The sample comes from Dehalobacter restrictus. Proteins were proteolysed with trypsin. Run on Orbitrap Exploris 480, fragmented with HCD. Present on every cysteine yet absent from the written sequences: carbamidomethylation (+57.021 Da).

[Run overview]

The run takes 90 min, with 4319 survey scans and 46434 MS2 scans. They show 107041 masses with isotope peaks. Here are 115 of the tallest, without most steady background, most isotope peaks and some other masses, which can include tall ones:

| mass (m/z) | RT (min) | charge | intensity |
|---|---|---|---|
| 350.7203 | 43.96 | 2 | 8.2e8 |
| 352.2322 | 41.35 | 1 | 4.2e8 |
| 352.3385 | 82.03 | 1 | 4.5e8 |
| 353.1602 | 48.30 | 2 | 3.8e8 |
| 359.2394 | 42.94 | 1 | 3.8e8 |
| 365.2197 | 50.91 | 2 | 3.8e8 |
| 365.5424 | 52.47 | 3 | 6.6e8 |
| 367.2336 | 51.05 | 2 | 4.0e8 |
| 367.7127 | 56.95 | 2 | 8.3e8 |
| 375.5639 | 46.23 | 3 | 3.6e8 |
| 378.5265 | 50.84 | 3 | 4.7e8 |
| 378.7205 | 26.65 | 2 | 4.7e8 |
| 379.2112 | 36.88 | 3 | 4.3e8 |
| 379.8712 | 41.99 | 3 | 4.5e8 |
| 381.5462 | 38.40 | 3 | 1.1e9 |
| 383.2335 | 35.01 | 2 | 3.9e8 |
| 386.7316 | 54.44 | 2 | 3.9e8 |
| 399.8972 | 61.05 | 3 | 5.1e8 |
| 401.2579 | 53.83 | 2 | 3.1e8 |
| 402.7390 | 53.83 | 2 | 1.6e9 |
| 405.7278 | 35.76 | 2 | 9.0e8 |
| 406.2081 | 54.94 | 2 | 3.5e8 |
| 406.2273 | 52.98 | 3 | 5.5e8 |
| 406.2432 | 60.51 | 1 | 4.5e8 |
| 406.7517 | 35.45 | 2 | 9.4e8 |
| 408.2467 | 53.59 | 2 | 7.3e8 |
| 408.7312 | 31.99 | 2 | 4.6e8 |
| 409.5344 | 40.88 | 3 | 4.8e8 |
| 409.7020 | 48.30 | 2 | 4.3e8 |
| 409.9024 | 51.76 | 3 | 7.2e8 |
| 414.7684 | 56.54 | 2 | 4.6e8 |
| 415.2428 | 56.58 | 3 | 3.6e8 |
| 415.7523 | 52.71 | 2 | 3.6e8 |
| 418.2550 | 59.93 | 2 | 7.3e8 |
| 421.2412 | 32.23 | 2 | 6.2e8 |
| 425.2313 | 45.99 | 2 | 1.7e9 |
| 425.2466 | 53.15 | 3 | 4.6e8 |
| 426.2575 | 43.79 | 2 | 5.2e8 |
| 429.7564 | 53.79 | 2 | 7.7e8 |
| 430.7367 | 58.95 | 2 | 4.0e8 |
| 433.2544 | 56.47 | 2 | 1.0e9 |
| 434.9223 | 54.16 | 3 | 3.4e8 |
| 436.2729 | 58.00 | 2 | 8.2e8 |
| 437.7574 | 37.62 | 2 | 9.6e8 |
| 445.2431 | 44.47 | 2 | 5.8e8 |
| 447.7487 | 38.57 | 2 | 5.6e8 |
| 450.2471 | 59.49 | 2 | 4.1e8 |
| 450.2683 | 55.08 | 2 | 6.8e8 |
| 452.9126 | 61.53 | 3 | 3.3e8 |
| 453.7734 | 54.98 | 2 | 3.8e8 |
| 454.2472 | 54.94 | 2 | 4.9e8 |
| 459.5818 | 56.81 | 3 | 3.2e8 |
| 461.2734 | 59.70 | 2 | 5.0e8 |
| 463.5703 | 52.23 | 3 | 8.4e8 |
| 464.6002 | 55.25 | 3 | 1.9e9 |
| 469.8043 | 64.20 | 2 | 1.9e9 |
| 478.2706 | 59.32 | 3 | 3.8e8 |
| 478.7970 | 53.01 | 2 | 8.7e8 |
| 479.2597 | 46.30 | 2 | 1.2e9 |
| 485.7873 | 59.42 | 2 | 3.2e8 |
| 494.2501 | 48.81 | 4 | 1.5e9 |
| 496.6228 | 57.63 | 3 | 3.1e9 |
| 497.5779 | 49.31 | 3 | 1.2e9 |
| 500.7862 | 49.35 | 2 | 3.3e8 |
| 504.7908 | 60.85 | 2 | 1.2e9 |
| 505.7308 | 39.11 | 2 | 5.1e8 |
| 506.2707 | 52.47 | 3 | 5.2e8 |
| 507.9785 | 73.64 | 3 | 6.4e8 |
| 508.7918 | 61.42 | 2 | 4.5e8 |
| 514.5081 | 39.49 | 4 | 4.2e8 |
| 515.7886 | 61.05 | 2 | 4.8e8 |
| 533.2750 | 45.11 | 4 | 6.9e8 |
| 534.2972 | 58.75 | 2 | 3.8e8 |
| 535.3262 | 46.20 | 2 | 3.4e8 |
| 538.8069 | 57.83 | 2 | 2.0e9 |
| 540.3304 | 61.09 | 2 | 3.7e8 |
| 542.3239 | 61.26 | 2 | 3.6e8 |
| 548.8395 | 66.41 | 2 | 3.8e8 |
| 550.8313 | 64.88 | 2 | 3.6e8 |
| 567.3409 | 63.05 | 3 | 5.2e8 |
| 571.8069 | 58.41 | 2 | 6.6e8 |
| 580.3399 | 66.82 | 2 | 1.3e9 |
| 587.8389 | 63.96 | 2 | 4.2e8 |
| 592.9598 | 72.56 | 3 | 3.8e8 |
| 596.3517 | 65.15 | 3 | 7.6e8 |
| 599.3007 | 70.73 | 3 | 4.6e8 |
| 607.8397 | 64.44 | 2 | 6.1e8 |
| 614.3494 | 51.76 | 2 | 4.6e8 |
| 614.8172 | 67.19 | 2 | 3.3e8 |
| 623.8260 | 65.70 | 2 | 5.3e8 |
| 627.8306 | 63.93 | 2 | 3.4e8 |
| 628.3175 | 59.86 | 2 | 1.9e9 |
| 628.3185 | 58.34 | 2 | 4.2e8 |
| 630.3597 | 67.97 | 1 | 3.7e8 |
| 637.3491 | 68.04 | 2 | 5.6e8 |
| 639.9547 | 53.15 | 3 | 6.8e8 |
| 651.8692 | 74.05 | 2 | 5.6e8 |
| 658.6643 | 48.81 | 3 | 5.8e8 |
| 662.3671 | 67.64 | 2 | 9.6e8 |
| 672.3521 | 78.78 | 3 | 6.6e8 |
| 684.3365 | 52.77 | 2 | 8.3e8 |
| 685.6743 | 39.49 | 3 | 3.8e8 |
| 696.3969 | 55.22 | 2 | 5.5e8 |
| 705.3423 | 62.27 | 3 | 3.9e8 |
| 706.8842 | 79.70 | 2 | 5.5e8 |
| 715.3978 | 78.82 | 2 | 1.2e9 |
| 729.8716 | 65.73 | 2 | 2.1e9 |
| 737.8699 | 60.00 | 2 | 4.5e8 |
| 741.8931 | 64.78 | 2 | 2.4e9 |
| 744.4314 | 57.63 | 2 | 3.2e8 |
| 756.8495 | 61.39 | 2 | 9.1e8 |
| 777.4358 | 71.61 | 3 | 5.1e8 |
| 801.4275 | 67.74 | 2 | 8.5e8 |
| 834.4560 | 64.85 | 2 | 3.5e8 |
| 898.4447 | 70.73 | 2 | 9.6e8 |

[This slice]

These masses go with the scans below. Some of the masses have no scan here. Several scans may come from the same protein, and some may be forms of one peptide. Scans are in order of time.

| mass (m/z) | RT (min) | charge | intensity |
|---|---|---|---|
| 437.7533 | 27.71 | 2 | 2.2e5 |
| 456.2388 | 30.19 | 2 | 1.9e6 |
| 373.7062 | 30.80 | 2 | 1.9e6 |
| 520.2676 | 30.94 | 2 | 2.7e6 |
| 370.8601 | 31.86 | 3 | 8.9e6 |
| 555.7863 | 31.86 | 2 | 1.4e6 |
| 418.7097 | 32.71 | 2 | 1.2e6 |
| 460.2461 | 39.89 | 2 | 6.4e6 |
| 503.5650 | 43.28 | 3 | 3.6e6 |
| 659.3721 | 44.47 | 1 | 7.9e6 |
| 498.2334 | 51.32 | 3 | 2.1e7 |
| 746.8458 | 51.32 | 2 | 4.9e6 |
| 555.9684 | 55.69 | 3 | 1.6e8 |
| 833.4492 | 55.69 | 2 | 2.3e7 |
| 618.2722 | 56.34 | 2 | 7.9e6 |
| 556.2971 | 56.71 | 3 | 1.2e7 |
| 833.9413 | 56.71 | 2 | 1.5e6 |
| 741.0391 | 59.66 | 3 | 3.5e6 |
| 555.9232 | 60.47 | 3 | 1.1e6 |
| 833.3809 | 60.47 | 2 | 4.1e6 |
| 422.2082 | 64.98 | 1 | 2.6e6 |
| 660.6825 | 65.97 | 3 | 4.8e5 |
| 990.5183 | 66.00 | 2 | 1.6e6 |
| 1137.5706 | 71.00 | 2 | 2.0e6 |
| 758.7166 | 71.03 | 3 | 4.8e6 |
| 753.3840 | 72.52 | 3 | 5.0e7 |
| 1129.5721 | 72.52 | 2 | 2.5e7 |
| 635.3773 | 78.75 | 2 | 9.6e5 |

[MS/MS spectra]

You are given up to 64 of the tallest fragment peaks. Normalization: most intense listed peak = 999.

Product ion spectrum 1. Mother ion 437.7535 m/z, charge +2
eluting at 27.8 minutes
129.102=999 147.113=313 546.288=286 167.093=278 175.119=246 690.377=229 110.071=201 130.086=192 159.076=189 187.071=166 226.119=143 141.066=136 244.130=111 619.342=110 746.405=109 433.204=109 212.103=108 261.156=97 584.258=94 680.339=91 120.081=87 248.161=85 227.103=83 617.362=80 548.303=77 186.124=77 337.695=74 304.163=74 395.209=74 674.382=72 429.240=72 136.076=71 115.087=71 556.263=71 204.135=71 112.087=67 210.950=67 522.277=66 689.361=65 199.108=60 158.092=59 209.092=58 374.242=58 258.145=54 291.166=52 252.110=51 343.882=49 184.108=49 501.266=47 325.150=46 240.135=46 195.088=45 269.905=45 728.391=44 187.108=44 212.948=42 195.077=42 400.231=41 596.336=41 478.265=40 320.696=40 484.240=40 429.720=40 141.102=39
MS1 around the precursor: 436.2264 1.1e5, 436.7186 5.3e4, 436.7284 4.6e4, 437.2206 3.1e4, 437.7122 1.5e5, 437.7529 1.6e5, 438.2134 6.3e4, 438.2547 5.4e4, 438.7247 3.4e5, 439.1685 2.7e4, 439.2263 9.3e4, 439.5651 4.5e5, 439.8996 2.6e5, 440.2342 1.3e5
Ions assigned: 147.113 (y1), 261.156 (y2), 374.242 (y3), 617.362 (y6), 746.405 (y7), 258.145 (b2), 501.266 (b5), 728.391 (b7), 129.102 (y1-H2O), 130.086 (y1-NH3), 244.130 (y2-NH3), 240.135 (b2-H2O), 484.240 (b5-NH3), 596.336 (b6-H2O), 429.240 (prec-NH3^2)
Best match: KESGVINK (0.98)
Protein: ATP synthase subunit beta (atpD, A0A857DMA9)

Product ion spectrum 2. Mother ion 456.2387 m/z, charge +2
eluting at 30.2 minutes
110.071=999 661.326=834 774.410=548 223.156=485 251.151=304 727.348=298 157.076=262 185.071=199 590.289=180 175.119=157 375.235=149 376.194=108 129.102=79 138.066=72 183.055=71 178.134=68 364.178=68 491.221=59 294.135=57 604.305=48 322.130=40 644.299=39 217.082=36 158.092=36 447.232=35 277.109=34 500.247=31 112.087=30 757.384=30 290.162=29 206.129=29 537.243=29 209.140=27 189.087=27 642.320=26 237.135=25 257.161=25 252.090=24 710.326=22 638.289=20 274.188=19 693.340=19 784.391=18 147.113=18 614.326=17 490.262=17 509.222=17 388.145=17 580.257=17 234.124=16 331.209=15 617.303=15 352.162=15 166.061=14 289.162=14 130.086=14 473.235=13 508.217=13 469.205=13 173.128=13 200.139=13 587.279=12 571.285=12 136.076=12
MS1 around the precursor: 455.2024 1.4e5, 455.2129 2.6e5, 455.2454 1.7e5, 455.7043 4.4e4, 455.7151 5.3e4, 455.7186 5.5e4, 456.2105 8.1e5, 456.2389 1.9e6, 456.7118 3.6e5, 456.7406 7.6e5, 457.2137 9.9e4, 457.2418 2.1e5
Ions assigned: 175.119 (y1), 274.188 (y2), 375.235 (y3), 490.262 (y4), 604.305 (y5), 661.326 (y6), 774.410 (y7), 251.151 (b2), 537.243 (b5), 638.289 (b6), 158.092 (y1-NH3), 257.161 (y2-NH3), 473.235 (y4-NH3), 587.279 (y5-NH3), 644.299 (y6-NH3), 757.384 (y7-NH3), 290.162 (b3-H2O), 223.156 (a2), 447.232 (prec-H2O^2), 189.087 (int. DT-CO), 217.082 (int. DT), 388.145 (int. GNDT), 110.071 (imm. H), 112.087 (imm. R-NH3)
Best match: HLGNDTVR (0.99)
Protein: ATP synthase subunit beta (atpD, A0A857DMA9)

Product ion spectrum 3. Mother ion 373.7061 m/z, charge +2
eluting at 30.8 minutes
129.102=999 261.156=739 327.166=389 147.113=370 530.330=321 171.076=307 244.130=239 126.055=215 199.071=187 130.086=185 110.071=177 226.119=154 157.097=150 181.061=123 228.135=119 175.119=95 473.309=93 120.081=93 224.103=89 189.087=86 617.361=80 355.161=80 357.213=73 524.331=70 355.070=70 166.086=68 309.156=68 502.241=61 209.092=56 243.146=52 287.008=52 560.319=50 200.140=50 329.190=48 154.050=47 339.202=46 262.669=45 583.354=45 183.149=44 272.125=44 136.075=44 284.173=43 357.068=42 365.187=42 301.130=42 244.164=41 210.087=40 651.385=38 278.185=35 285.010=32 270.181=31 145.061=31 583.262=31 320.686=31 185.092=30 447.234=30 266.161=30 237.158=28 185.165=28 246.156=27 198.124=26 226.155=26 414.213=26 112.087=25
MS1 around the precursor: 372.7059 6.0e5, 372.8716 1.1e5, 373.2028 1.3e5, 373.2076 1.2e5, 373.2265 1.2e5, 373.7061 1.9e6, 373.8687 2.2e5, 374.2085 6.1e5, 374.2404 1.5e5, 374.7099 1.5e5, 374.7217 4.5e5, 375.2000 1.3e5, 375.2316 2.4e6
Compared with scan 1, this peptide measures about 128.09 Da lighter. The peaks in common include scan 1's y1, y2 and y6.
Ions assigned: 147.113 (y1), 261.156 (y2), 473.309 (y4), 237.158 (y4^2), 530.330 (y5), 617.361 (y6), 129.102 (y1-H2O), 130.086 (y1-NH3), 243.146 (y2-H2O), 244.130 (y2-NH3), 357.213 (y3-NH3), 199.071 (b2-H2O), 355.161 (b4-H2O), 189.087 (a2), 270.181 (int. GVI)
Best match: ESGVINK (0.85)
Protein: ATP synthase subunit beta (atpD, A0A857DMA9)

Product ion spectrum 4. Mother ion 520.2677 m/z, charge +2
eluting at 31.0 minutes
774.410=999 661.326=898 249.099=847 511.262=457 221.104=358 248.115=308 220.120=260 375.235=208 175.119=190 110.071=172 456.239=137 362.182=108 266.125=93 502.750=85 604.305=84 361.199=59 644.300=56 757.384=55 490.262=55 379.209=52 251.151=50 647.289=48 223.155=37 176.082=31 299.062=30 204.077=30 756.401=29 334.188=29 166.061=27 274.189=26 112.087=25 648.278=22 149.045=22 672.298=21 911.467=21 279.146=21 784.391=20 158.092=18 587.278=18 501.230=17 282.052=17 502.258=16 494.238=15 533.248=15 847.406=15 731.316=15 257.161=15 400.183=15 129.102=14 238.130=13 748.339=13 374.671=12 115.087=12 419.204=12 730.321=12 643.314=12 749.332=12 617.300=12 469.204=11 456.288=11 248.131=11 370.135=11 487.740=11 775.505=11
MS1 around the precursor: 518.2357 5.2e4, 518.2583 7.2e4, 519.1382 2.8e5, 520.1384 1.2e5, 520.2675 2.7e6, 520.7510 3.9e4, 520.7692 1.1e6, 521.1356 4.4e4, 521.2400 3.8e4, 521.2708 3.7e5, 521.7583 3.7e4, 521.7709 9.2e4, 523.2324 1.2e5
Against scan 2, the neutral mass is about 128.06 Da heavier. The peaks in common include that scan's y1, y2, y3, y4, y5, y6 and y7. Shifted by that mass: scan 2's b2 to 379.209 (b3 here).
Ions assigned: 175.119 (y1), 274.189 (y2), 375.235 (y3), 490.262 (y4), 604.305 (y5), 661.326 (y6), 774.410 (y7), 911.467 (y8), 456.239 (y8^2), 266.125 (b2), 379.209 (b3), 158.092 (y1-NH3), 257.161 (y2-NH3), 587.278 (y5-NH3), 643.314 (y6-H2O), 644.300 (y6-NH3), 756.401 (y7-H2O), 757.384 (y7-NH3), 248.115 (b2-H2O), 249.099 (b2-NH3), 361.199 (b3-H2O), 362.182 (b3-NH3), 419.204 (b4-NH3), 533.248 (b5-NH3), 647.289 (b6-H2O), 648.278 (b6-NH3), 748.339 (b7-H2O), 374.671 (b7-H2O^2), 847.406 (b8-H2O), 238.130 (a2), 511.262 (prec-H2O^2), 223.155 (int. HL-CO), 251.151 (int. HL), 400.183 (int. LGND), 110.071 (imm. H), 112.087 (imm. R-NH3)
Best match: QHLGNDTVR (0.99)
Protein: ATP synthase subunit beta (atpD, A0A857DMA9)

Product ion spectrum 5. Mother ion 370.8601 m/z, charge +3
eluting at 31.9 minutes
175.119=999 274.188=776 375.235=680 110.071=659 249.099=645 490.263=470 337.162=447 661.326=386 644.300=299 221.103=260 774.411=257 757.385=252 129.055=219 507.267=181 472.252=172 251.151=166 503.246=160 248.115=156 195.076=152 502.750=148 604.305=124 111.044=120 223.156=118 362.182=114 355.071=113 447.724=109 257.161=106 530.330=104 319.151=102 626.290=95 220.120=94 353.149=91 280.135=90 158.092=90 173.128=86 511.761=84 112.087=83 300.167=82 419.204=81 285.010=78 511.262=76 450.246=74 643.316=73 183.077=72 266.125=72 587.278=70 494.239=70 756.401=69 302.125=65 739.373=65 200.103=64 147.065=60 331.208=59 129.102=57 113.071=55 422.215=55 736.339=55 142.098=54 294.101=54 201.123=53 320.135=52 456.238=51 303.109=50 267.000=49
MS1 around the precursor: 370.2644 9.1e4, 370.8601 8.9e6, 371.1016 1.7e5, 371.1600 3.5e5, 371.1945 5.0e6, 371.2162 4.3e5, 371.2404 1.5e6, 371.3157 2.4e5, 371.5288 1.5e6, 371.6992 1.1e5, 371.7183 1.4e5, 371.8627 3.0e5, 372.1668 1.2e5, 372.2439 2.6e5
Compared with scan 4, this peptide measures about 71.04 Da heavier. The peaks in common include that scan's y1, y2, y3, y4, y5, y6, y7 and y8^2. Moved by the same mass: scan 4's b2 to 337.162 (b3 here), b3 to 450.246 (b4 here).
Ions assigned: 175.119 (y1), 274.188 (y2), 375.235 (y3), 490.263 (y4), 604.305 (y5), 661.326 (y6), 774.411 (y7), 456.238 (y8^2), 200.103 (b2), 337.162 (b3), 450.246 (b4), 507.267 (b5), 736.339 (b7), 158.092 (y1-NH3), 257.161 (y2-NH3), 472.252 (y4-H2O), 587.278 (y5-NH3), 643.316 (y6-H2O), 644.300 (y6-NH3), 756.401 (y7-H2O), 757.385 (y7-NH3), 447.724 (y8-NH3^2), 511.262 (y9-H2O^2), 183.077 (b2-NH3), 319.151 (b3-H2O), 320.135 (b3-NH3), 173.128 (int. TV-CO), 201.123 (int. TV), 223.156 (int. HL-CO), 251.151 (int. HL), 266.125 (int. QH), 422.215 (int. HLGN), 110.071 (imm. H), 112.087 (imm. R-NH3), 511.761 (y9-H2O^2 M+1)
Best match: AQHLGNDTVR (0.99)
Protein: ATP synthase subunit beta (atpD, A0A857DMA9)

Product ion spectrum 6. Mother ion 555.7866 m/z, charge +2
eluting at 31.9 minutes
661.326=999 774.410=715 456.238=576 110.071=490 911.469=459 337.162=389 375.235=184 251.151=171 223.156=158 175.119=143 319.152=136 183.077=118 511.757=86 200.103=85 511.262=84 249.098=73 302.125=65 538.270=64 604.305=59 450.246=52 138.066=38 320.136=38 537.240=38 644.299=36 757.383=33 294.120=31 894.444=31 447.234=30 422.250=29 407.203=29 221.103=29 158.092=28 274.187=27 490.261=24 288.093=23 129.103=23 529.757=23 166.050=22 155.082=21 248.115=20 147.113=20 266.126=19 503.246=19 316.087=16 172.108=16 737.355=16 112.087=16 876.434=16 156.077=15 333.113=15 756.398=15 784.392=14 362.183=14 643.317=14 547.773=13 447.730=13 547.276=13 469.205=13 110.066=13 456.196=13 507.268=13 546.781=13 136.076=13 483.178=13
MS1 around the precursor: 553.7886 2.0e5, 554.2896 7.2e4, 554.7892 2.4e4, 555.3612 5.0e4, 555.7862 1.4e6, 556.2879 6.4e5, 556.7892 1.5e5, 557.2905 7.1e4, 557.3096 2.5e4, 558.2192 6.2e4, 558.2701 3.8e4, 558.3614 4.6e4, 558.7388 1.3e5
The same neutral mass as scan 5, in a different charge state and at about the same time. Recurring here: scan 5's y1, y2, y3, y4, y5, y6, y7 and y8^2.
Ions assigned: 175.119 (y1), 274.187 (y2), 375.235 (y3), 490.261 (y4), 604.305 (y5), 661.326 (y6), 774.410 (y7), 911.469 (y8), 456.238 (y8^2), 200.103 (b2), 337.162 (b3), 450.246 (b4), 507.268 (b5), 158.092 (y1-NH3), 643.317 (y6-H2O), 644.299 (y6-NH3), 756.398 (y7-H2O), 757.383 (y7-NH3), 894.444 (y8-NH3), 447.234 (y8-H2O^2), 447.730 (y8-NH3^2), 511.262 (y9-H2O^2), 511.757 (y9-NH3^2), 183.077 (b2-NH3), 319.152 (b3-H2O), 320.136 (b3-NH3), 172.108 (a2), 422.250 (a4), 546.781 (prec-H2O^2), 547.276 (prec-NH3^2), 223.156 (int. HL-CO), 251.151 (int. HL), 266.126 (int. QH), 110.071 (imm. H), 112.087 (imm. R-NH3)
Best match: AQHLGNDTVR (0.99)
Protein: ATP synthase subunit beta (atpD, A0A857DMA9)

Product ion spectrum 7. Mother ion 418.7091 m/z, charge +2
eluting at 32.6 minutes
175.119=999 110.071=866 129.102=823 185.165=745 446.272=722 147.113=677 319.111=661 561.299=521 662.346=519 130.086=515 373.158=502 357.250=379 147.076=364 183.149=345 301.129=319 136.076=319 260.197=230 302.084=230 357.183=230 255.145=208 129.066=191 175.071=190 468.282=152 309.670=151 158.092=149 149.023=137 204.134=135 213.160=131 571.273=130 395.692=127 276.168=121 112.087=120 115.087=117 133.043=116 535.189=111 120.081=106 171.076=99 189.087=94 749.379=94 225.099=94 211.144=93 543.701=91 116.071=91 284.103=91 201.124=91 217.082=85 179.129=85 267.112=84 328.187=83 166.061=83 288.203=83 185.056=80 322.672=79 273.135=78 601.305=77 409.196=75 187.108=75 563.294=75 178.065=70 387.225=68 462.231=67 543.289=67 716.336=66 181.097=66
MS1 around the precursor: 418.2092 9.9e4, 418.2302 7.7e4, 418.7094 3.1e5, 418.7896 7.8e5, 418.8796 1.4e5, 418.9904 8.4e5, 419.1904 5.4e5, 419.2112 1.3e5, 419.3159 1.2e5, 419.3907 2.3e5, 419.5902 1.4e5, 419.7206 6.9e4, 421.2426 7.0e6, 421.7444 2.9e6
Ions assigned: 175.119 (y1), 276.168 (y2), 446.272 (y4), 561.299 (y5), 662.346 (y6), 749.379 (y7), 175.071 (b2), 158.092 (y1-NH3), 543.289 (y5-H2O), 322.672 (y6-H2O^2), 147.076 (a2), 112.087 (imm. R-NH3)
Best match: SSTDGLTR (0.99)
Protein: ATP synthase subunit beta (atpD, A0A857DMA9)

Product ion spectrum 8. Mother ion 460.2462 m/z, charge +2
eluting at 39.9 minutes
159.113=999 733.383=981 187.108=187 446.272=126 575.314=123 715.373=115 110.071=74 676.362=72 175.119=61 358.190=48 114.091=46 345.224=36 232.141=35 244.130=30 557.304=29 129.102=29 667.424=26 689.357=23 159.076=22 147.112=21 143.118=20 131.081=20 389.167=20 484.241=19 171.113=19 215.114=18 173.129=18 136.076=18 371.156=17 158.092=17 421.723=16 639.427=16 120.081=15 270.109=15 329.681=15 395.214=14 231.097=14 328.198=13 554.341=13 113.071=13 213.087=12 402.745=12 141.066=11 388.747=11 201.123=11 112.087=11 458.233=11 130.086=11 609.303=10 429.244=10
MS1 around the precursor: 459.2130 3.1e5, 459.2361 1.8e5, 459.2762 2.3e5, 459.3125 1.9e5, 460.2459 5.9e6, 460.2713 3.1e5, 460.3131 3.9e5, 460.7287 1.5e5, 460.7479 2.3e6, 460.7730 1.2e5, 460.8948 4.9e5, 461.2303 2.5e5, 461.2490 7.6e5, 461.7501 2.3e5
Ions assigned: 175.119 (y1), 232.141 (y2), 345.224 (y3), 446.272 (y4), 575.314 (y5), 676.362 (y6), 733.383 (y7), 187.108 (b2), 244.130 (b3), 158.092 (y1-NH3), 215.114 (y2-NH3), 328.198 (y3-NH3), 429.244 (y4-NH3), 557.304 (y5-H2O), 329.681 (y6-H2O^2), 715.373 (y7-H2O), 358.190 (y7-H2O^2), 159.113 (a2), 131.081 (int. GT-CO), 141.066 (int. GT-H2O), 143.118 (int. LG-CO), 159.076 (int. GT), 171.113 (int. LG), 213.087 (int. TE-H2O), 231.097 (int. TE), 389.167 (int. GTET), 112.087 (imm. R-NH3)
Best match: SVGTETLGR (0.99)
Protein: ATP synthase subunit beta (atpD, A0A857DMA9)

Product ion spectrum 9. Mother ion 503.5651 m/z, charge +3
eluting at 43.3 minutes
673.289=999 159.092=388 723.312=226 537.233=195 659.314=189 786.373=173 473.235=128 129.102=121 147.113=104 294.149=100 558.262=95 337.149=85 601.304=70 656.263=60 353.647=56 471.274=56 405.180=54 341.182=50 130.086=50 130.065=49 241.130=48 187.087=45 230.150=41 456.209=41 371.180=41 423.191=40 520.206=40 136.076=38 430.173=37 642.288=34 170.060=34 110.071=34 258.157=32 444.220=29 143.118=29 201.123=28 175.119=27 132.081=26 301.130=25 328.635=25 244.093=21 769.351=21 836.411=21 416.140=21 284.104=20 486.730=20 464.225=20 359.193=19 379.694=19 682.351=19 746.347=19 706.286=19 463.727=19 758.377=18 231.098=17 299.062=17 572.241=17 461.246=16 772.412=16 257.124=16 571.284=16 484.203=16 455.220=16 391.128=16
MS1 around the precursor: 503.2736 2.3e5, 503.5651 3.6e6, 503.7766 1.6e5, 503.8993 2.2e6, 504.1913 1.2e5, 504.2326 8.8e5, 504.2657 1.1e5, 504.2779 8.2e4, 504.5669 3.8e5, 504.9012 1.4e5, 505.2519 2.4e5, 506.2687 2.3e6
Ions assigned: 147.113 (y1), 294.149 (y2), 423.191 (y3), 537.233 (y4), 723.312 (y5), 258.157 (b2), 444.220 (b4), 558.262 (b5), 673.289 (b6), 337.149 (b6^2), 786.373 (b7), 486.730 (b8^2), 129.102 (y1-H2O), 130.086 (y1-NH3), 230.150 (y2-CH4SO), 359.193 (y3-CH4SO), 405.180 (y3-H2O), 473.235 (y4-CH4SO), 520.206 (y4-NH3), 659.314 (y5-CH4SO), 706.286 (y5-NH3), 353.647 (y5-NH3^2), 241.130 (b2-NH3), 656.263 (b6-NH3), 328.635 (b6-NH3^2), 769.351 (b7-NH3), 758.377 (a7), 244.093 (int. NE), 301.130 (int. WN), 391.128 (int. NEM(ox)), 416.140 (int. EGND), 430.173 (int. WNE), 159.092 (imm. W)
Best match: TREGNDLWNEM(ox)K (0.99)
Protein: ATP synthase subunit beta (atpD, A0A857DMA9)

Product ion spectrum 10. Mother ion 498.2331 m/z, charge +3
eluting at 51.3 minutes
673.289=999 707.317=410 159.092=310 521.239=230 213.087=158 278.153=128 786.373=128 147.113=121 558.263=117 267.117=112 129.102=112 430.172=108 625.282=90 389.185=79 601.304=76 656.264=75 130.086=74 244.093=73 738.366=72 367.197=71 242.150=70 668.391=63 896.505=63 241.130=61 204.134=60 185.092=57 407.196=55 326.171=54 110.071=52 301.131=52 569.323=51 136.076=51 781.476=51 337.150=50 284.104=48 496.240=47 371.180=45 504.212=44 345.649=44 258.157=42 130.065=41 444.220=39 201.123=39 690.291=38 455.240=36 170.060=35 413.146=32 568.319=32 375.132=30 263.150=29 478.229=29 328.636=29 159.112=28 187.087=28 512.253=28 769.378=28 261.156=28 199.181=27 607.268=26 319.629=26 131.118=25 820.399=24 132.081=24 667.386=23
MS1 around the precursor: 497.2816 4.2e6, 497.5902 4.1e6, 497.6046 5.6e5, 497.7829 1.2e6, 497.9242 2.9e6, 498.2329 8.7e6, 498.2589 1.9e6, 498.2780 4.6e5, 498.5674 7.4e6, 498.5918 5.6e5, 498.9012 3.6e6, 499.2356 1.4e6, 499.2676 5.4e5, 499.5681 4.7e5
Compared with scan 9, the neutral mass is about 16.00 Da lighter. Recurring here: scan 9's b2, b4, b5, b6, b6^2, b7 and y1. Shifted by that mass: that scan's y2 to 278.153, y3 to 407.196, y4 to 521.239, y5 to 707.317.
Ions assigned: 147.113 (y1), 278.153 (y2), 407.196 (y3), 521.239 (y4), 707.317 (y5), 820.399 (y6), 258.157 (b2), 444.220 (b4), 558.263 (b5), 673.289 (b6), 337.150 (b6^2), 786.373 (b7), 129.102 (y1-H2O), 130.086 (y1-NH3), 389.185 (y3-H2O), 504.212 (y4-NH3), 690.291 (y5-NH3), 345.649 (y5-NH3^2), 241.130 (b2-NH3), 656.264 (b6-NH3), 328.636 (b6-NH3^2), 244.093 (int. NE), 301.131 (int. WN), 375.132 (int. NEM), 430.172 (int. WNE), 159.092 (imm. W)
Best match: TREGNDLWNEMK (0.99)
Protein: ATP synthase subunit beta (atpD, A0A857DMA9)

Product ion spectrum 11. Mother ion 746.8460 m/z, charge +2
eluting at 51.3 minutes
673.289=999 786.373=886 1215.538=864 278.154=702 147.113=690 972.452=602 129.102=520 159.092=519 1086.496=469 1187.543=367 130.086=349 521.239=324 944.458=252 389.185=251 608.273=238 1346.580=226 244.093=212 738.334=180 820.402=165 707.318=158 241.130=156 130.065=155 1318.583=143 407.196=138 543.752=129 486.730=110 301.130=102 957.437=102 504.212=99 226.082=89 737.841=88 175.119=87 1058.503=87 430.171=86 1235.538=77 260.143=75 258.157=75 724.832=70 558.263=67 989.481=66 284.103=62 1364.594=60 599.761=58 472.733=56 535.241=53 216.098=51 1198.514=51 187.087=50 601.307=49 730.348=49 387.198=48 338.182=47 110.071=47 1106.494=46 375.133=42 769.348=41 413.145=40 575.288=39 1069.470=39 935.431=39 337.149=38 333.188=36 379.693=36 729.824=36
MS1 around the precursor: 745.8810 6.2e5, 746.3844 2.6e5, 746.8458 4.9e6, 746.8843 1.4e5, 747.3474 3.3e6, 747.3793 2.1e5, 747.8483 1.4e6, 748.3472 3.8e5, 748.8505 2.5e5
Same neutral mass as scan 10, at another charge and at about the same time. Shared peaks include scan 10's b6^2, b7, y1, y2, y3, y4, y5 and y6.
Ions assigned: 147.113 (y1), 278.154 (y2), 407.196 (y3), 521.239 (y4), 707.318 (y5), 820.402 (y6), 935.431 (y7), 1106.494 (y9), 1235.538 (y10), 258.157 (b2), 387.198 (b3), 558.263 (b5), 673.289 (b6), 337.149 (b6^2), 786.373 (b7), 972.452 (b8), 486.730 (b8^2), 1086.496 (b9), 543.752 (b9^2), 1215.538 (b10), 608.273 (b10^2), 1346.580 (b11), 129.102 (y1-H2O), 130.086 (y1-NH3), 260.143 (y2-H2O), 389.185 (y3-H2O), 504.212 (y4-NH3), 241.130 (b2-NH3), 769.348 (b7-NH3), 1069.470 (b9-NH3), 535.241 (b9-NH3^2), 1198.514 (b10-NH3), 599.761 (b10-NH3^2), 944.458 (a8), 1058.503 (a9), 1187.543 (a10), 1318.583 (a11), 737.841 (prec-H2O^2), 738.334 (prec-NH3^2), 216.098 (int. NE-CO), 226.082 (int. NE-H2O), 244.093 (int. NE), 301.130 (int. WN), 375.133 (int. NEM), 430.171 (int. WNE), 159.092 (imm. W)
Best match: TREGNDLWNEMK (0.99)
Protein: ATP synthase subunit beta (atpD, A0A857DMA9)

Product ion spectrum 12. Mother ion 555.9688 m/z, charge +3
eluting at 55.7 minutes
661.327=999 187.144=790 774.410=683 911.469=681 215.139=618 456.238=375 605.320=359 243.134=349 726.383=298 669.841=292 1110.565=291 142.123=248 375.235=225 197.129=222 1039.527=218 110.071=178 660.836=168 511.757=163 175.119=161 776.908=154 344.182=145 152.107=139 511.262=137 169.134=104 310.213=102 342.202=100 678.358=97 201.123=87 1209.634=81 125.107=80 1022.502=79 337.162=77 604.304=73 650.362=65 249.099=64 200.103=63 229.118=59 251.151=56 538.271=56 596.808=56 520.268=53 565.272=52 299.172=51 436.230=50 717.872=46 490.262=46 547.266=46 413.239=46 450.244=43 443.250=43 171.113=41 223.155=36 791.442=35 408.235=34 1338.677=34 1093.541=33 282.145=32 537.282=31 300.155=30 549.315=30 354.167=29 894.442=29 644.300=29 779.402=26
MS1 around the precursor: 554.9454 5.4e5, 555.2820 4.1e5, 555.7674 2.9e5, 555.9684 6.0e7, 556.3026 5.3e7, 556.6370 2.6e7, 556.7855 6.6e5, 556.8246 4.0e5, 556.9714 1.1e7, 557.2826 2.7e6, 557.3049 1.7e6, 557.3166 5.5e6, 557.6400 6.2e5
Against scan 6, the neutral mass is about 555.33 Da heavier. Shared peaks include scan 6's y1, y3, y4, y5, y6, y7, y8 and y8^2.
Ions assigned: 175.119 (y1), 375.235 (y3), 490.262 (y4), 604.304 (y5), 661.327 (y6), 774.410 (y7), 911.469 (y8), 456.238 (y8^2), 1039.527 (y9), 520.268 (y9^2), 1110.565 (y10), 1209.634 (y11), 605.320 (y11^2), 1338.677 (y12), 669.841 (y12^2), 726.383 (y13^2), 776.908 (y14^2), 215.139 (b2), 644.300 (y6-NH3), 894.442 (y8-NH3), 1022.502 (y9-NH3), 511.262 (y9-H2O^2), 511.757 (y9-NH3^2), 1093.541 (y10-NH3), 596.808 (y11-NH3^2), 660.836 (y12-H2O^2), 717.872 (y13-NH3^2), 197.129 (b2-H2O), 310.213 (b3-H2O), 187.144 (a2), 171.113 (int. VA), 200.103 (int. AQ), 201.123 (int. TV), 223.155 (int. HL-CO), 229.118 (int. EV), 243.134 (int. LE), 251.151 (int. HL), 282.145 (int. EVA-H2O), 299.172 (int. VAQ), 300.155 (int. EVA), 337.162 (int. AQH), 342.202 (int. LEV), 344.182 (int. TLE), 413.239 (int. LEVA), 436.230 (int. VAQH), 443.250 (int. TLEV), 450.244 (int. AQHL), 110.071 (imm. H)
Best match: LTLEVAQHLGNDTVR (0.99)
Protein: ATP synthase subunit beta (atpD, A0A857DMA9)

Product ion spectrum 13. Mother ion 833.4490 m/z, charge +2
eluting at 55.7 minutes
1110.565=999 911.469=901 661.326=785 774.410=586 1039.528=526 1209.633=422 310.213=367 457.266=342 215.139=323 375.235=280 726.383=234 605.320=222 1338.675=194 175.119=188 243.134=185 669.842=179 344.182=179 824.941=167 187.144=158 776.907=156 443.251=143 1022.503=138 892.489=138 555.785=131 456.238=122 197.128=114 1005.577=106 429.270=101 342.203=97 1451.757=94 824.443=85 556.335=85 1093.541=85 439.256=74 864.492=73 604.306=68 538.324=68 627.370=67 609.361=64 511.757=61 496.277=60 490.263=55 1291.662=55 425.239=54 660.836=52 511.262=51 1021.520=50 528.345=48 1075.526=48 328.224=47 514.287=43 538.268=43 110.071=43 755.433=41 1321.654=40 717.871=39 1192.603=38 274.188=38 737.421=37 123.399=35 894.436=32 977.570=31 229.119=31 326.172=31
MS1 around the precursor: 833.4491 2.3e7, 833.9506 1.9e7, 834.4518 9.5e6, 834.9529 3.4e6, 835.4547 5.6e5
Same neutral mass as scan 12, at another charge and at about the same time. Recurring here: scan 12's y9, y10, y11, y11^2, y12, y12^2, y13^2 and y14^2.
Ions assigned: 175.119 (y1), 274.188 (y2), 375.235 (y3), 490.263 (y4), 604.306 (y5), 661.326 (y6), 774.410 (y7), 911.469 (y8), 456.238 (y8^2), 1039.528 (y9), 1110.565 (y10), 555.785 (y10^2), 1209.633 (y11), 605.320 (y11^2), 1338.675 (y12), 669.842 (y12^2), 1451.757 (y13), 726.383 (y13^2), 776.907 (y14^2), 215.139 (b2), 328.224 (b3), 457.266 (b4), 556.335 (b5), 627.370 (b6), 755.433 (b7), 892.489 (b8), 1005.577 (b9), 1291.662 (b12), 894.436 (y8-NH3), 1021.520 (y9-H2O), 1022.503 (y9-NH3), 511.262 (y9-H2O^2), 511.757 (y9-NH3^2), 1093.541 (y10-NH3), 1192.603 (y11-NH3), 1321.654 (y12-NH3), 660.836 (y12-H2O^2), 717.871 (y13-NH3^2), 197.128 (b2-H2O), 310.213 (b3-H2O), 439.256 (b4-H2O), 538.324 (b5-H2O), 609.361 (b6-H2O), 737.421 (b7-H2O), 187.144 (a2), 429.270 (a4), 864.492 (a8), 824.443 (prec-H2O^2), 824.941 (prec-NH3^2), 229.119 (int. EV), 243.134 (int. LE), 326.172 (int. TLE-H2O), 342.203 (int. LEV), 344.182 (int. TLE), 443.251 (int. TLEV), 110.071 (imm. H)
Best match: LTLEVAQHLGNDTVR (0.99)
Protein: ATP synthase subunit beta (atpD, A0A857DMA9)

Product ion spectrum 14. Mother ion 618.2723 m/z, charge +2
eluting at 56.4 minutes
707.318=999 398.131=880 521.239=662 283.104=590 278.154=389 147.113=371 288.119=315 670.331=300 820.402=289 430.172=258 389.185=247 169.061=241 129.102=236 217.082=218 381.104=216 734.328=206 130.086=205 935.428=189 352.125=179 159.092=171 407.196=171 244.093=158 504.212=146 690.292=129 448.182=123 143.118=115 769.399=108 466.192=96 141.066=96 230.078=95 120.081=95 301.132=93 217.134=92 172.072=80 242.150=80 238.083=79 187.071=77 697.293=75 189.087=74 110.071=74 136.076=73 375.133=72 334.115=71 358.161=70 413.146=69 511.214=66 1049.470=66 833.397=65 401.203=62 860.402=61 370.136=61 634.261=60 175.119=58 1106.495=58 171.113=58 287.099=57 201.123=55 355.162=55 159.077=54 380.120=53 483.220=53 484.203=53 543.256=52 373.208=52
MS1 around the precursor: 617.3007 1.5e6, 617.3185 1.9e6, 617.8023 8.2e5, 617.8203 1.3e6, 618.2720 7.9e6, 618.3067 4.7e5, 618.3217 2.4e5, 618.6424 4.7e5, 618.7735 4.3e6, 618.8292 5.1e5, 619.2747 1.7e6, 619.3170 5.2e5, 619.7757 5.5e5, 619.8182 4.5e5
Compared with scan 11, this peptide measures about 257.15 Da lighter. Recurring here: scan 11's y1, y2, y3, y4, y5, y6, y7 and y9.
Ions assigned: 147.113 (y1), 278.154 (y2), 407.196 (y3), 521.239 (y4), 707.318 (y5), 820.402 (y6), 935.428 (y7), 1049.470 (y8), 1106.495 (y9), 187.071 (b2), 129.102 (y1-H2O), 130.086 (y1-NH3), 389.185 (y3-H2O), 504.212 (y4-NH3), 690.292 (y5-NH3), 169.061 (b2-H2O), 283.104 (b3-H2O), 398.131 (b4-H2O), 511.214 (b5-H2O), 697.293 (b6-H2O), 159.077 (a2), 172.072 (int. GN), 230.078 (int. ND), 244.093 (int. NE), 287.099 (int. GND), 301.132 (int. WN), 375.133 (int. NEM), 430.172 (int. WNE), 543.256 (int. LWNE), 159.092 (imm. W)
Best match: EGNDLWNEMK (0.99)
Protein: ATP synthase subunit beta (atpD, A0A857DMA9)

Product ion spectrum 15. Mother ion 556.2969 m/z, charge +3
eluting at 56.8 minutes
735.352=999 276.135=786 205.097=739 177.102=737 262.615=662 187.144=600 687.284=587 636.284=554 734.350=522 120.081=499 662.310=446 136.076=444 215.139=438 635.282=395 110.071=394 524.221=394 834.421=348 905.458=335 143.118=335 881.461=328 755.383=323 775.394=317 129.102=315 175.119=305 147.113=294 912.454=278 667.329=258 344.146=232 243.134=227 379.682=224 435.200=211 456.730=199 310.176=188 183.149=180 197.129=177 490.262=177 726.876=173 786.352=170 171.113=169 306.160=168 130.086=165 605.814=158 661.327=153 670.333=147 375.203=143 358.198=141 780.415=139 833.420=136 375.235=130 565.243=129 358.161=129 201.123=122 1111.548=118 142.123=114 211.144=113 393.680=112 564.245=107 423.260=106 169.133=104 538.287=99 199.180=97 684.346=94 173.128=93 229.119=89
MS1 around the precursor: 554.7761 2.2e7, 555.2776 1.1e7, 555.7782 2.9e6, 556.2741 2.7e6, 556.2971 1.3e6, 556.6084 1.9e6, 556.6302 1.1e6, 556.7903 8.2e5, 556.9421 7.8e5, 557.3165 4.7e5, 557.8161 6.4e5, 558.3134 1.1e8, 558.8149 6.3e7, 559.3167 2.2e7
Compared with scan 12, the neutral mass is about 0.98 Da heavier. Shared peaks include that scan's b2, y1, y3 and y4. Shifted by that mass, divided by the ion's charge: that scan's y6 to 662.310, y7 to 775.394, y8 to 912.454, y8^2 to 456.730, y10 to 1111.548.
Ions assigned: 175.119 (y1), 375.235 (y3), 490.262 (y4), 662.310 (y6), 775.394 (y7), 912.454 (y8), 456.730 (y8^2), 1111.548 (y10), 605.814 (y11^2), 670.333 (y12^2), 726.876 (y13^2), 215.139 (b2), 661.327 (y12-H2O^2), 197.129 (b2-H2O), 187.144 (a2), 110.071 (imm. H)
Best match: LTLEVAQHLGN(deam)DTVR (0.95)
Protein: ATP synthase subunit beta (atpD, A0A857DMA9)

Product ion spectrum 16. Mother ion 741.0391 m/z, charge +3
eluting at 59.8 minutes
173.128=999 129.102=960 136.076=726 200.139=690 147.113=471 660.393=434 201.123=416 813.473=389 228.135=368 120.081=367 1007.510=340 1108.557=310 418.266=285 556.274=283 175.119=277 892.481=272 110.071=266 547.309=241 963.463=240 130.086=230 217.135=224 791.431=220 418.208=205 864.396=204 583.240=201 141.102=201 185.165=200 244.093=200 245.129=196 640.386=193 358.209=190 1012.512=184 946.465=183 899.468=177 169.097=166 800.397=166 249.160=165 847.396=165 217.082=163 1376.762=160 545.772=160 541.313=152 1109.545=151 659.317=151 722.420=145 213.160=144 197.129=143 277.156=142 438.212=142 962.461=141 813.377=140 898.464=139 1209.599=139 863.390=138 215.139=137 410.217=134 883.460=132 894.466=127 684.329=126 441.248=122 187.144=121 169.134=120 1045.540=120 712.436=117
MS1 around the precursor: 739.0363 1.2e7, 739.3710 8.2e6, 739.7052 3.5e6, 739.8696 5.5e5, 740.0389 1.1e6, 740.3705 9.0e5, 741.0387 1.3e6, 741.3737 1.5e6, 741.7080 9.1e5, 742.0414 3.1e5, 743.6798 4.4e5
Ions assigned: 147.113 (y1), 418.266 (y4), 547.309 (y5), 660.393 (y6), 791.431 (y7), 892.481 (y8), 1007.510 (y9), 1108.557 (y10), 1209.599 (y11), 200.139 (b2), 541.313 (b5), 640.386 (b6), 883.460 (b8), 1012.512 (b9), 129.102 (y1-H2O), 130.086 (y1-NH3), 201.123 (y4-NH3^2), 545.772 (y10-H2O^2), 441.248 (int. PPFV), 556.274 (int. PPFVD), 120.081 (imm. F)
Best match: KAPPFVDQETTDTMLETGIK (0.99)
Protein: ATP synthase subunit beta (atpD, A0A857DMA9)

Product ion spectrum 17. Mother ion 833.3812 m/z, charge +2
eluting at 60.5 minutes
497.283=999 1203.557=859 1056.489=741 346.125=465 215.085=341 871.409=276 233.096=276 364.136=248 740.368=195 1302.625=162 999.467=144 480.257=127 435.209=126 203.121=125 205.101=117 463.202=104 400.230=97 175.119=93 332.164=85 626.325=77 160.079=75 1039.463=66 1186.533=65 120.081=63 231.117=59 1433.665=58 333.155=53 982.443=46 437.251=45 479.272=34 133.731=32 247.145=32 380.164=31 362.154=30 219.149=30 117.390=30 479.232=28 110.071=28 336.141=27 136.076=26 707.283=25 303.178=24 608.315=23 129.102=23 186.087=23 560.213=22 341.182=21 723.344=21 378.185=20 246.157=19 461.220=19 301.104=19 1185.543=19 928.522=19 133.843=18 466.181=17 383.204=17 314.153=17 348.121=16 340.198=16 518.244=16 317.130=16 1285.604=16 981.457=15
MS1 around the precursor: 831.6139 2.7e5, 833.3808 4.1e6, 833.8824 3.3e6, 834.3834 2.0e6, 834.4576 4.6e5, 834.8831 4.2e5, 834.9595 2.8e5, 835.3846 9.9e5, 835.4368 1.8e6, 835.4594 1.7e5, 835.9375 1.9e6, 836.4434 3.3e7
Ions assigned: 175.119 (y1), 246.157 (y2), 303.178 (y3), 400.230 (y4), 497.283 (y5), 626.325 (y6), 740.368 (y7), 871.409 (y8), 999.467 (y9), 1056.489 (y10), 1203.557 (y11), 1302.625 (y12), 1433.665 (y13), 233.096 (b2), 364.136 (b3), 463.202 (b4), 383.204 (y4-NH3), 480.257 (y5-NH3), 608.315 (y6-H2O), 723.344 (y7-NH3), 981.457 (y9-H2O), 982.443 (y9-NH3), 1039.463 (y10-NH3), 1185.543 (y11-H2O), 1186.533 (y11-NH3), 1285.604 (y12-NH3), 215.085 (b2-H2O), 346.125 (b3-H2O), 205.101 (a2), 336.141 (a3), 435.209 (a4), 186.087 (int. GQ), 203.121 (int. MV-CO), 219.149 (int. VF-CO), 231.117 (int. MV), 247.145 (int. VF), 314.153 (int. TMV-H2O), 317.130 (int. GQM), 332.164 (int. TMV), 333.155 (int. FGQ), 378.185 (int. MVF), 479.232 (int. TMVF), 120.081 (imm. F)
Best match: MTMVFGQMNEPPGAR (0.99)
Protein: ATP synthase subunit beta (atpD, A0A857DMA9)

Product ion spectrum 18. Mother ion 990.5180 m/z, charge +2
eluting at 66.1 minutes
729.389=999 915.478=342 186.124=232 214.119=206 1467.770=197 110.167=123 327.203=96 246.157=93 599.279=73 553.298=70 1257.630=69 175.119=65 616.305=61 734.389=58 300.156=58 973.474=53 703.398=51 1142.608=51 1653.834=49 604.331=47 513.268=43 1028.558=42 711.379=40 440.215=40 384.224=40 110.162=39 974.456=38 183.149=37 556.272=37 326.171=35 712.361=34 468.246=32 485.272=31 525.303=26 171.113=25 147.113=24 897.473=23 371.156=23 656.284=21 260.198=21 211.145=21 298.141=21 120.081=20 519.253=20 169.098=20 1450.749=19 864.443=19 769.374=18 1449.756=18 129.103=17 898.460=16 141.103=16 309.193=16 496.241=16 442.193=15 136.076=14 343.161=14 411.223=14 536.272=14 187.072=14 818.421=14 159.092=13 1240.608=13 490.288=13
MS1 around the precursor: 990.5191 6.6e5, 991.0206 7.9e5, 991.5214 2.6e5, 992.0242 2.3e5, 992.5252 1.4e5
Ions assigned: 147.113 (y1), 260.198 (y2), 490.288 (y4), 604.331 (y5), 703.398 (y6), 818.421 (y7), 915.478 (y8), 1028.558 (y9), 1142.608 (y10), 1257.630 (y11), 1467.770 (y13), 734.389 (y13^2), 1653.834 (y15), 214.119 (b2), 327.203 (b3), 384.224 (b4), 513.268 (b5), 129.103 (y1-H2O), 897.473 (y8-H2O), 898.460 (y8-NH3), 1240.608 (y11-NH3), 1449.756 (y13-H2O), 1450.749 (y13-NH3), 309.193 (b3-H2O), 496.241 (b5-NH3), 186.124 (a2), 485.272 (a5), 171.113 (int. LG), 183.149 (int. PI-CO), 187.072 (int. GE), 211.145 (int. PI), 300.156 (int. LGE), 326.171 (int. PID), 343.161 (int. IDN), 440.215 (int. PIDN), 553.298 (int. PIDNL)
Best match: NVLGEPIDNLPDVNTELK (0.99)
Protein: ATP synthase subunit beta (atpD, A0A857DMA9)

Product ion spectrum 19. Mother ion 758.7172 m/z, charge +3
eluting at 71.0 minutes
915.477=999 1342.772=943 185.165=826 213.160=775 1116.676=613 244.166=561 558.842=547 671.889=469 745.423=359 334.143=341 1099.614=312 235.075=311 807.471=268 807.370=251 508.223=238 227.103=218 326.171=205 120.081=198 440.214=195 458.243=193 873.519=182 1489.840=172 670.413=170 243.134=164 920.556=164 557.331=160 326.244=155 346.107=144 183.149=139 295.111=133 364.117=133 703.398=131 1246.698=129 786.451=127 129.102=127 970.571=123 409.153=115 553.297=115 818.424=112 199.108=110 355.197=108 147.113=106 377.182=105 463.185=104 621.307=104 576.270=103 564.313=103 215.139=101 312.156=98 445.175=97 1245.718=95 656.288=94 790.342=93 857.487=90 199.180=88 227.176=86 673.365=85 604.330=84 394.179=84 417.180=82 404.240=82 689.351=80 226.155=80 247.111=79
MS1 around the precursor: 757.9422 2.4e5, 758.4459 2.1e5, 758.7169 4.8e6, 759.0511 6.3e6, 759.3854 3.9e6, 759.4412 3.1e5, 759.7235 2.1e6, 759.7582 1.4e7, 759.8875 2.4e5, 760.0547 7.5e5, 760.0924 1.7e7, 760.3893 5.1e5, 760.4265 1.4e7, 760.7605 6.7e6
Relative to scan 18, the neutral mass is about 294.11 Da heavier. Recurring here: that scan's y1, y5, y6, y7 and y8. Moved by the same mass: scan 18's b2 to 508.223 (b4 here), b3 to 621.307 (b5 here), b5 to 807.370 (b7 here).
Ions assigned: 147.113 (y1), 604.330 (y5), 703.398 (y6), 818.424 (y7), 915.477 (y8), 458.243 (y8^2), 295.111 (b2), 409.153 (b3), 508.223 (b4), 621.307 (b5), 807.370 (b7), 129.102 (y1-H2O), 790.342 (b7-NH3), 120.081 (imm. F)
Best match: M(ox)FNVLGEPIDNLPDVNTELK (0.99)
Protein: ATP synthase subunit beta (atpD, A0A857DMA9)

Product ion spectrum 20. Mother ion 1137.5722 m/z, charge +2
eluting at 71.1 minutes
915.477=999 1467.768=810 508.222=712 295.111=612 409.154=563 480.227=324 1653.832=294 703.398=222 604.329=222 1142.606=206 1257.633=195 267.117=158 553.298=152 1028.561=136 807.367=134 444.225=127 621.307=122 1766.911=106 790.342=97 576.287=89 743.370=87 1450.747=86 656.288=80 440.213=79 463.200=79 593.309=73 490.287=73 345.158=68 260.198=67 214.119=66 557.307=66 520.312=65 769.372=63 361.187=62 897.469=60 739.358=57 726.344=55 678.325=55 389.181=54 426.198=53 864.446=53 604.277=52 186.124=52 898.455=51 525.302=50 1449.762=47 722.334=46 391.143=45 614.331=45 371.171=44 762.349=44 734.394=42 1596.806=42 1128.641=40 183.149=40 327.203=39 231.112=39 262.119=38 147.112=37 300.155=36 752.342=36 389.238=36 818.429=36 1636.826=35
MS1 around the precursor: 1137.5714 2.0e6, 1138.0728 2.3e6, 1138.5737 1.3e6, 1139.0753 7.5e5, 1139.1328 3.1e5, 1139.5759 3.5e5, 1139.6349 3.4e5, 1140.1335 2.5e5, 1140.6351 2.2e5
Same neutral mass as scan 19, in a different charge state and at about the same time. Recurring here: that scan's b4, b5, b7, y1, y5, y6, y7 and y8.
Ions assigned: 147.112 (y1), 260.198 (y2), 389.238 (y3), 490.287 (y4), 604.329 (y5), 703.398 (y6), 818.429 (y7), 915.477 (y8), 1028.561 (y9), 1142.606 (y10), 1257.633 (y11), 1467.768 (y13), 734.394 (y13^2), 1596.806 (y14), 1653.832 (y15), 1766.911 (y16), 295.111 (b2), 409.154 (b3), 508.222 (b4), 621.307 (b5), 678.325 (b6), 807.367 (b7), 897.469 (y8-H2O), 898.455 (y8-NH3), 1449.762 (y13-H2O), 1450.747 (y13-NH3), 231.112 (b2-CH4SO), 345.158 (b3-CH4SO), 391.143 (b3-H2O), 444.225 (b4-CH4SO), 557.307 (b5-CH4SO), 604.277 (b5-NH3), 614.331 (b6-CH4SO), 743.370 (b7-CH4SO), 790.342 (b7-NH3), 267.117 (a2), 480.227 (a4), 593.309 (a5), 186.124 (int. NV-CO), 214.119 (int. NV), 262.119 (int. FN), 300.155 (int. LGE), 327.203 (int. NVL), 361.187 (int. FNV), 426.198 (int. PDVN), 440.213 (int. PIDN), 553.298 (int. PIDNL), 656.288 (int. PDVNTE)
Best match: M(ox)FNVLGEPIDNLPDVNTELK (0.99)
Protein: ATP synthase subunit beta (atpD, A0A857DMA9)

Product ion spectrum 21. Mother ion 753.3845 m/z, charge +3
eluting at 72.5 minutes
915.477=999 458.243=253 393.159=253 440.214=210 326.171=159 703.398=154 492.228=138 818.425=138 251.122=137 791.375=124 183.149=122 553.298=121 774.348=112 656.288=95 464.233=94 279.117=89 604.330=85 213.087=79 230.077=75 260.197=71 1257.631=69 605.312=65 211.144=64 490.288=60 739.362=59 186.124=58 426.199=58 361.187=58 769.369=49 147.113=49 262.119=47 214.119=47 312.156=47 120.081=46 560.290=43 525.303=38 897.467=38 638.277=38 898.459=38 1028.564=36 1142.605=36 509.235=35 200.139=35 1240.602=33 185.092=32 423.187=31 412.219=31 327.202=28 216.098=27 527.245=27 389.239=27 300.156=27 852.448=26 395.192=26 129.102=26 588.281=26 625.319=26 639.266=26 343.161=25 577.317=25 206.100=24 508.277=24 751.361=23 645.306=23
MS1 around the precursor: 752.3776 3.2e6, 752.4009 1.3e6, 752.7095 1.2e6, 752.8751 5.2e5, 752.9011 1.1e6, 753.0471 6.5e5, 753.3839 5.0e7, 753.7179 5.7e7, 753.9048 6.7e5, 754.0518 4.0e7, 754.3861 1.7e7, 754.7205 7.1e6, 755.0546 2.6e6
Relative to scan 19, the neutral mass is about 16.00 Da lighter. Shared peaks include scan 19's y1, y5, y6, y7, y8 and y8^2. Moved by the same mass: that scan's b2 to 279.117, b3 to 393.159, b4 to 492.228, b5 to 605.312, b7 to 791.375.
Ions assigned: 147.113 (y1), 260.197 (y2), 389.239 (y3), 490.288 (y4), 604.330 (y5), 703.398 (y6), 818.425 (y7), 915.477 (y8), 458.243 (y8^2), 1028.564 (y9), 1142.605 (y10), 1257.631 (y11), 279.117 (b2), 393.159 (b3), 492.228 (b4), 605.312 (b5), 791.375 (b7), 129.102 (y1-H2O), 897.467 (y8-H2O), 898.459 (y8-NH3), 1240.602 (y11-NH3), 588.281 (b5-NH3), 645.306 (b6-NH3), 774.348 (b7-NH3), 251.122 (a2), 464.233 (a4), 577.317 (a5), 183.149 (int. PI-CO), 185.092 (int. PD-CO), 186.124 (int. NV-CO), 211.144 (int. PI), 213.087 (int. PD), 214.119 (int. NV), 216.098 (int. NT), 230.077 (int. DN), 262.119 (int. FN), 300.156 (int. LGE), 312.156 (int. PDV), 326.171 (int. PID), 327.202 (int. NVL), 343.161 (int. IDN), 361.187 (int. FNV), 426.199 (int. PDVN), 440.214 (int. PIDN), 527.245 (int. PDVNT), 553.298 (int. PIDNL), 656.288 (int. PDVNTE), 120.081 (imm. F)
Best match: MFNVLGEPIDNLPDVNTELK (0.99)
Protein: ATP synthase subunit beta (atpD, A0A857DMA9)

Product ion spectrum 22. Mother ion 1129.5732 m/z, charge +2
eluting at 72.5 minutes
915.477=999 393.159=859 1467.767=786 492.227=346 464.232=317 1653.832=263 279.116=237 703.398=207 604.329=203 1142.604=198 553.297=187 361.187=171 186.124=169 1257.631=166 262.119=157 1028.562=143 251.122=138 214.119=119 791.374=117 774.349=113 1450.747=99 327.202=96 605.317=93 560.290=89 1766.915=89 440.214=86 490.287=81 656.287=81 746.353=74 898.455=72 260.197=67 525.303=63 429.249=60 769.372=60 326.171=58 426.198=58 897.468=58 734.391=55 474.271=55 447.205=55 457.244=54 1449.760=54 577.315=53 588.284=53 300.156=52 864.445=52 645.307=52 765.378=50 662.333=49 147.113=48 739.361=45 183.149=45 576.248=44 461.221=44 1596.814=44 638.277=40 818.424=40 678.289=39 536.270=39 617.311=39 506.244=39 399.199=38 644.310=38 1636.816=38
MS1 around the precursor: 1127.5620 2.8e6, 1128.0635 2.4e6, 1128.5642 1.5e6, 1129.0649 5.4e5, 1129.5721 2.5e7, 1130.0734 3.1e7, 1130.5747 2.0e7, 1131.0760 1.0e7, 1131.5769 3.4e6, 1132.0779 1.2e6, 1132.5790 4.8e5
Same neutral mass as scan 21, at another charge and at about the same time. Recurring here: scan 21's y4, y5, y6, y7, y8, y9, y10 and y11.
Ions assigned: 147.113 (y1), 260.197 (y2), 490.287 (y4), 604.329 (y5), 703.398 (y6), 818.424 (y7), 915.477 (y8), 1028.562 (y9), 1142.604 (y10), 1257.631 (y11), 1467.767 (y13), 734.391 (y13^2), 1596.814 (y14), 1653.832 (y15), 1766.915 (y16), 279.116 (b2), 393.159 (b3), 492.227 (b4), 605.317 (b5), 662.333 (b6), 791.374 (b7), 897.468 (y8-H2O), 898.455 (y8-NH3), 1449.760 (y13-H2O), 1450.747 (y13-NH3), 588.284 (b5-NH3), 645.307 (b6-NH3), 774.349 (b7-NH3), 1636.816 (b15-H2O), 251.122 (a2), 464.232 (a4), 577.315 (a5), 186.124 (int. NV-CO), 214.119 (int. NV), 262.119 (int. FN), 300.156 (int. LGE), 326.171 (int. PID), 327.202 (int. NVL), 361.187 (int. FNV), 426.198 (int. PDVN), 440.214 (int. PIDN), 474.271 (int. FNVL), 553.297 (int. PIDNL), 656.287 (int. PDVNTE)
Best match: MFNVLGEPIDNLPDVNTELK (0.99)
Protein: ATP synthase subunit beta (atpD, A0A857DMA9)

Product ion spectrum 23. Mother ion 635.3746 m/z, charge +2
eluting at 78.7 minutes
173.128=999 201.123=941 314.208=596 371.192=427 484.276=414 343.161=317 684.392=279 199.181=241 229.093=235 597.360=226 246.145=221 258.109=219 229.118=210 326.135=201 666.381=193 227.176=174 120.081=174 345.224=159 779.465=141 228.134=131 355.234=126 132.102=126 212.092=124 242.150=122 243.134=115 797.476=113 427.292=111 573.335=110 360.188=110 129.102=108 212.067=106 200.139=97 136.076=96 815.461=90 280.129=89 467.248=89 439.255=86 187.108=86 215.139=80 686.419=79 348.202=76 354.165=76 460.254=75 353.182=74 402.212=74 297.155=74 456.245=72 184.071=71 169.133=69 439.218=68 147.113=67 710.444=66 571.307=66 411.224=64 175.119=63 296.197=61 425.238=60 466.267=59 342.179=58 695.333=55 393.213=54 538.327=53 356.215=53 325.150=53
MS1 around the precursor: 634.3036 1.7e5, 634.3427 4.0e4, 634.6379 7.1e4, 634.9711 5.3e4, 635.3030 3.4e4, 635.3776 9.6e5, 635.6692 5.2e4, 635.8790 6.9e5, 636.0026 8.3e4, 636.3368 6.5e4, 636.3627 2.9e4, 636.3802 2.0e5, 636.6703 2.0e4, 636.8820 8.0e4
Ions assigned: 132.102 (y1), 246.145 (y2), 360.188 (y3), 201.123 (b2), 314.208 (b3), 427.292 (b4), 684.392 (b6), 797.476 (b7), 228.134 (y2-H2O), 229.118 (y2-NH3), 342.179 (y3-H2O), 343.161 (y3-NH3), 456.245 (y4-NH3), 296.197 (b3-H2O), 538.327 (b5-NH3), 666.381 (b6-H2O), 779.465 (b7-H2O), 173.128 (a2), 199.181 (int. LI-CO), 215.139 (int. EL-CO), 227.176 (int. LI), 229.093 (int. NN), 242.150 (int. IQ), 243.134 (int. EL), 258.109 (int. QE), 353.182 (int. IQE-H2O), 355.234 (int. LIQ), 356.215 (int. ELI), 371.192 (int. IQE), 484.276 (int. LIQE)
Best match: TVLIQELINNI (0.99)
Protein: ATP synthase subunit beta (atpD, A0A857DMA9)

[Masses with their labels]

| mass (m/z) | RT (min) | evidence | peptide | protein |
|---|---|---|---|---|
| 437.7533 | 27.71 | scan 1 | KESGVINK | atpD |
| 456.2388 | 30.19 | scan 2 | HLGNDTVR | atpD |
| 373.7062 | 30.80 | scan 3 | ESGVINK | atpD |
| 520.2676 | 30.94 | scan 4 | QHLGNDTVR | atpD |
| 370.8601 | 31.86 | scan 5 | AQHLGNDTVR | atpD |
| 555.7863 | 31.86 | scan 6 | AQHLGNDTVR | atpD |
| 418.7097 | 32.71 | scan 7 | SSTDGLTR | atpD |
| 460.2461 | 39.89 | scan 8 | SVGTETLGR | atpD |
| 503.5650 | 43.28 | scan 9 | TREGNDLWNEM(ox)K | atpD |
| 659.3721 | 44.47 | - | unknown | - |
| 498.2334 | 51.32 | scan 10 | TREGNDLWNEMK | atpD |
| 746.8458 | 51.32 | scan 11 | TREGNDLWNEMK | atpD |
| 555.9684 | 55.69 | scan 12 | LTLEVAQHLGNDTVR | atpD |
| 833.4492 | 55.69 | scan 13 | LTLEVAQHLGNDTVR | atpD |
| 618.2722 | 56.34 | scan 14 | EGNDLWNEMK | atpD |
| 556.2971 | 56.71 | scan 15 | LTLEVAQHLGN(deam)DTVR | atpD |
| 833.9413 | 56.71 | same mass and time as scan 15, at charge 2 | LTLEVAQHLGN(deam)DTVR | atpD |
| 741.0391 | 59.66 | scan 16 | KAPPFVDQETTDTMLETGIK | atpD |
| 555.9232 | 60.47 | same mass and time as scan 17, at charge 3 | MTMVFGQMNEPPGAR | atpD |
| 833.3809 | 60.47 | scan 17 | MTMVFGQMNEPPGAR | atpD |
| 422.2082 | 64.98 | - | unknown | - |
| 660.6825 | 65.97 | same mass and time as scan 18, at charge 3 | NVLGEPIDNLPDVNTELK | atpD |
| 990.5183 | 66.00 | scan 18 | NVLGEPIDNLPDVNTELK | atpD |
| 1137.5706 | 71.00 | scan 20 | M(ox)FNVLGEPIDNLPDVNTELK | atpD |
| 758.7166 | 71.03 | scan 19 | M(ox)FNVLGEPIDNLPDVNTELK | atpD |
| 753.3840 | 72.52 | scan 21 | MFNVLGEPIDNLPDVNTELK | atpD |
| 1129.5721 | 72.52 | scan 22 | MFNVLGEPIDNLPDVNTELK | atpD |
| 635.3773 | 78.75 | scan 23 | TVLIQELINNI | atpD |

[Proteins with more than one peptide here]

- Scans 1, 2, 3, 4, 5, 6, 7, 8, 9, 10, 11, 12, 13, 14, 15, 16, 17, 18, 19, 20, 21, 22 and 23: 15 peptides of ATP synthase subunit beta (atpD, A0A857DMA9). These scans cover residues 42-56, 61-68, 82-110, 116-135, 160-170 and 187-220 of its 467 residues.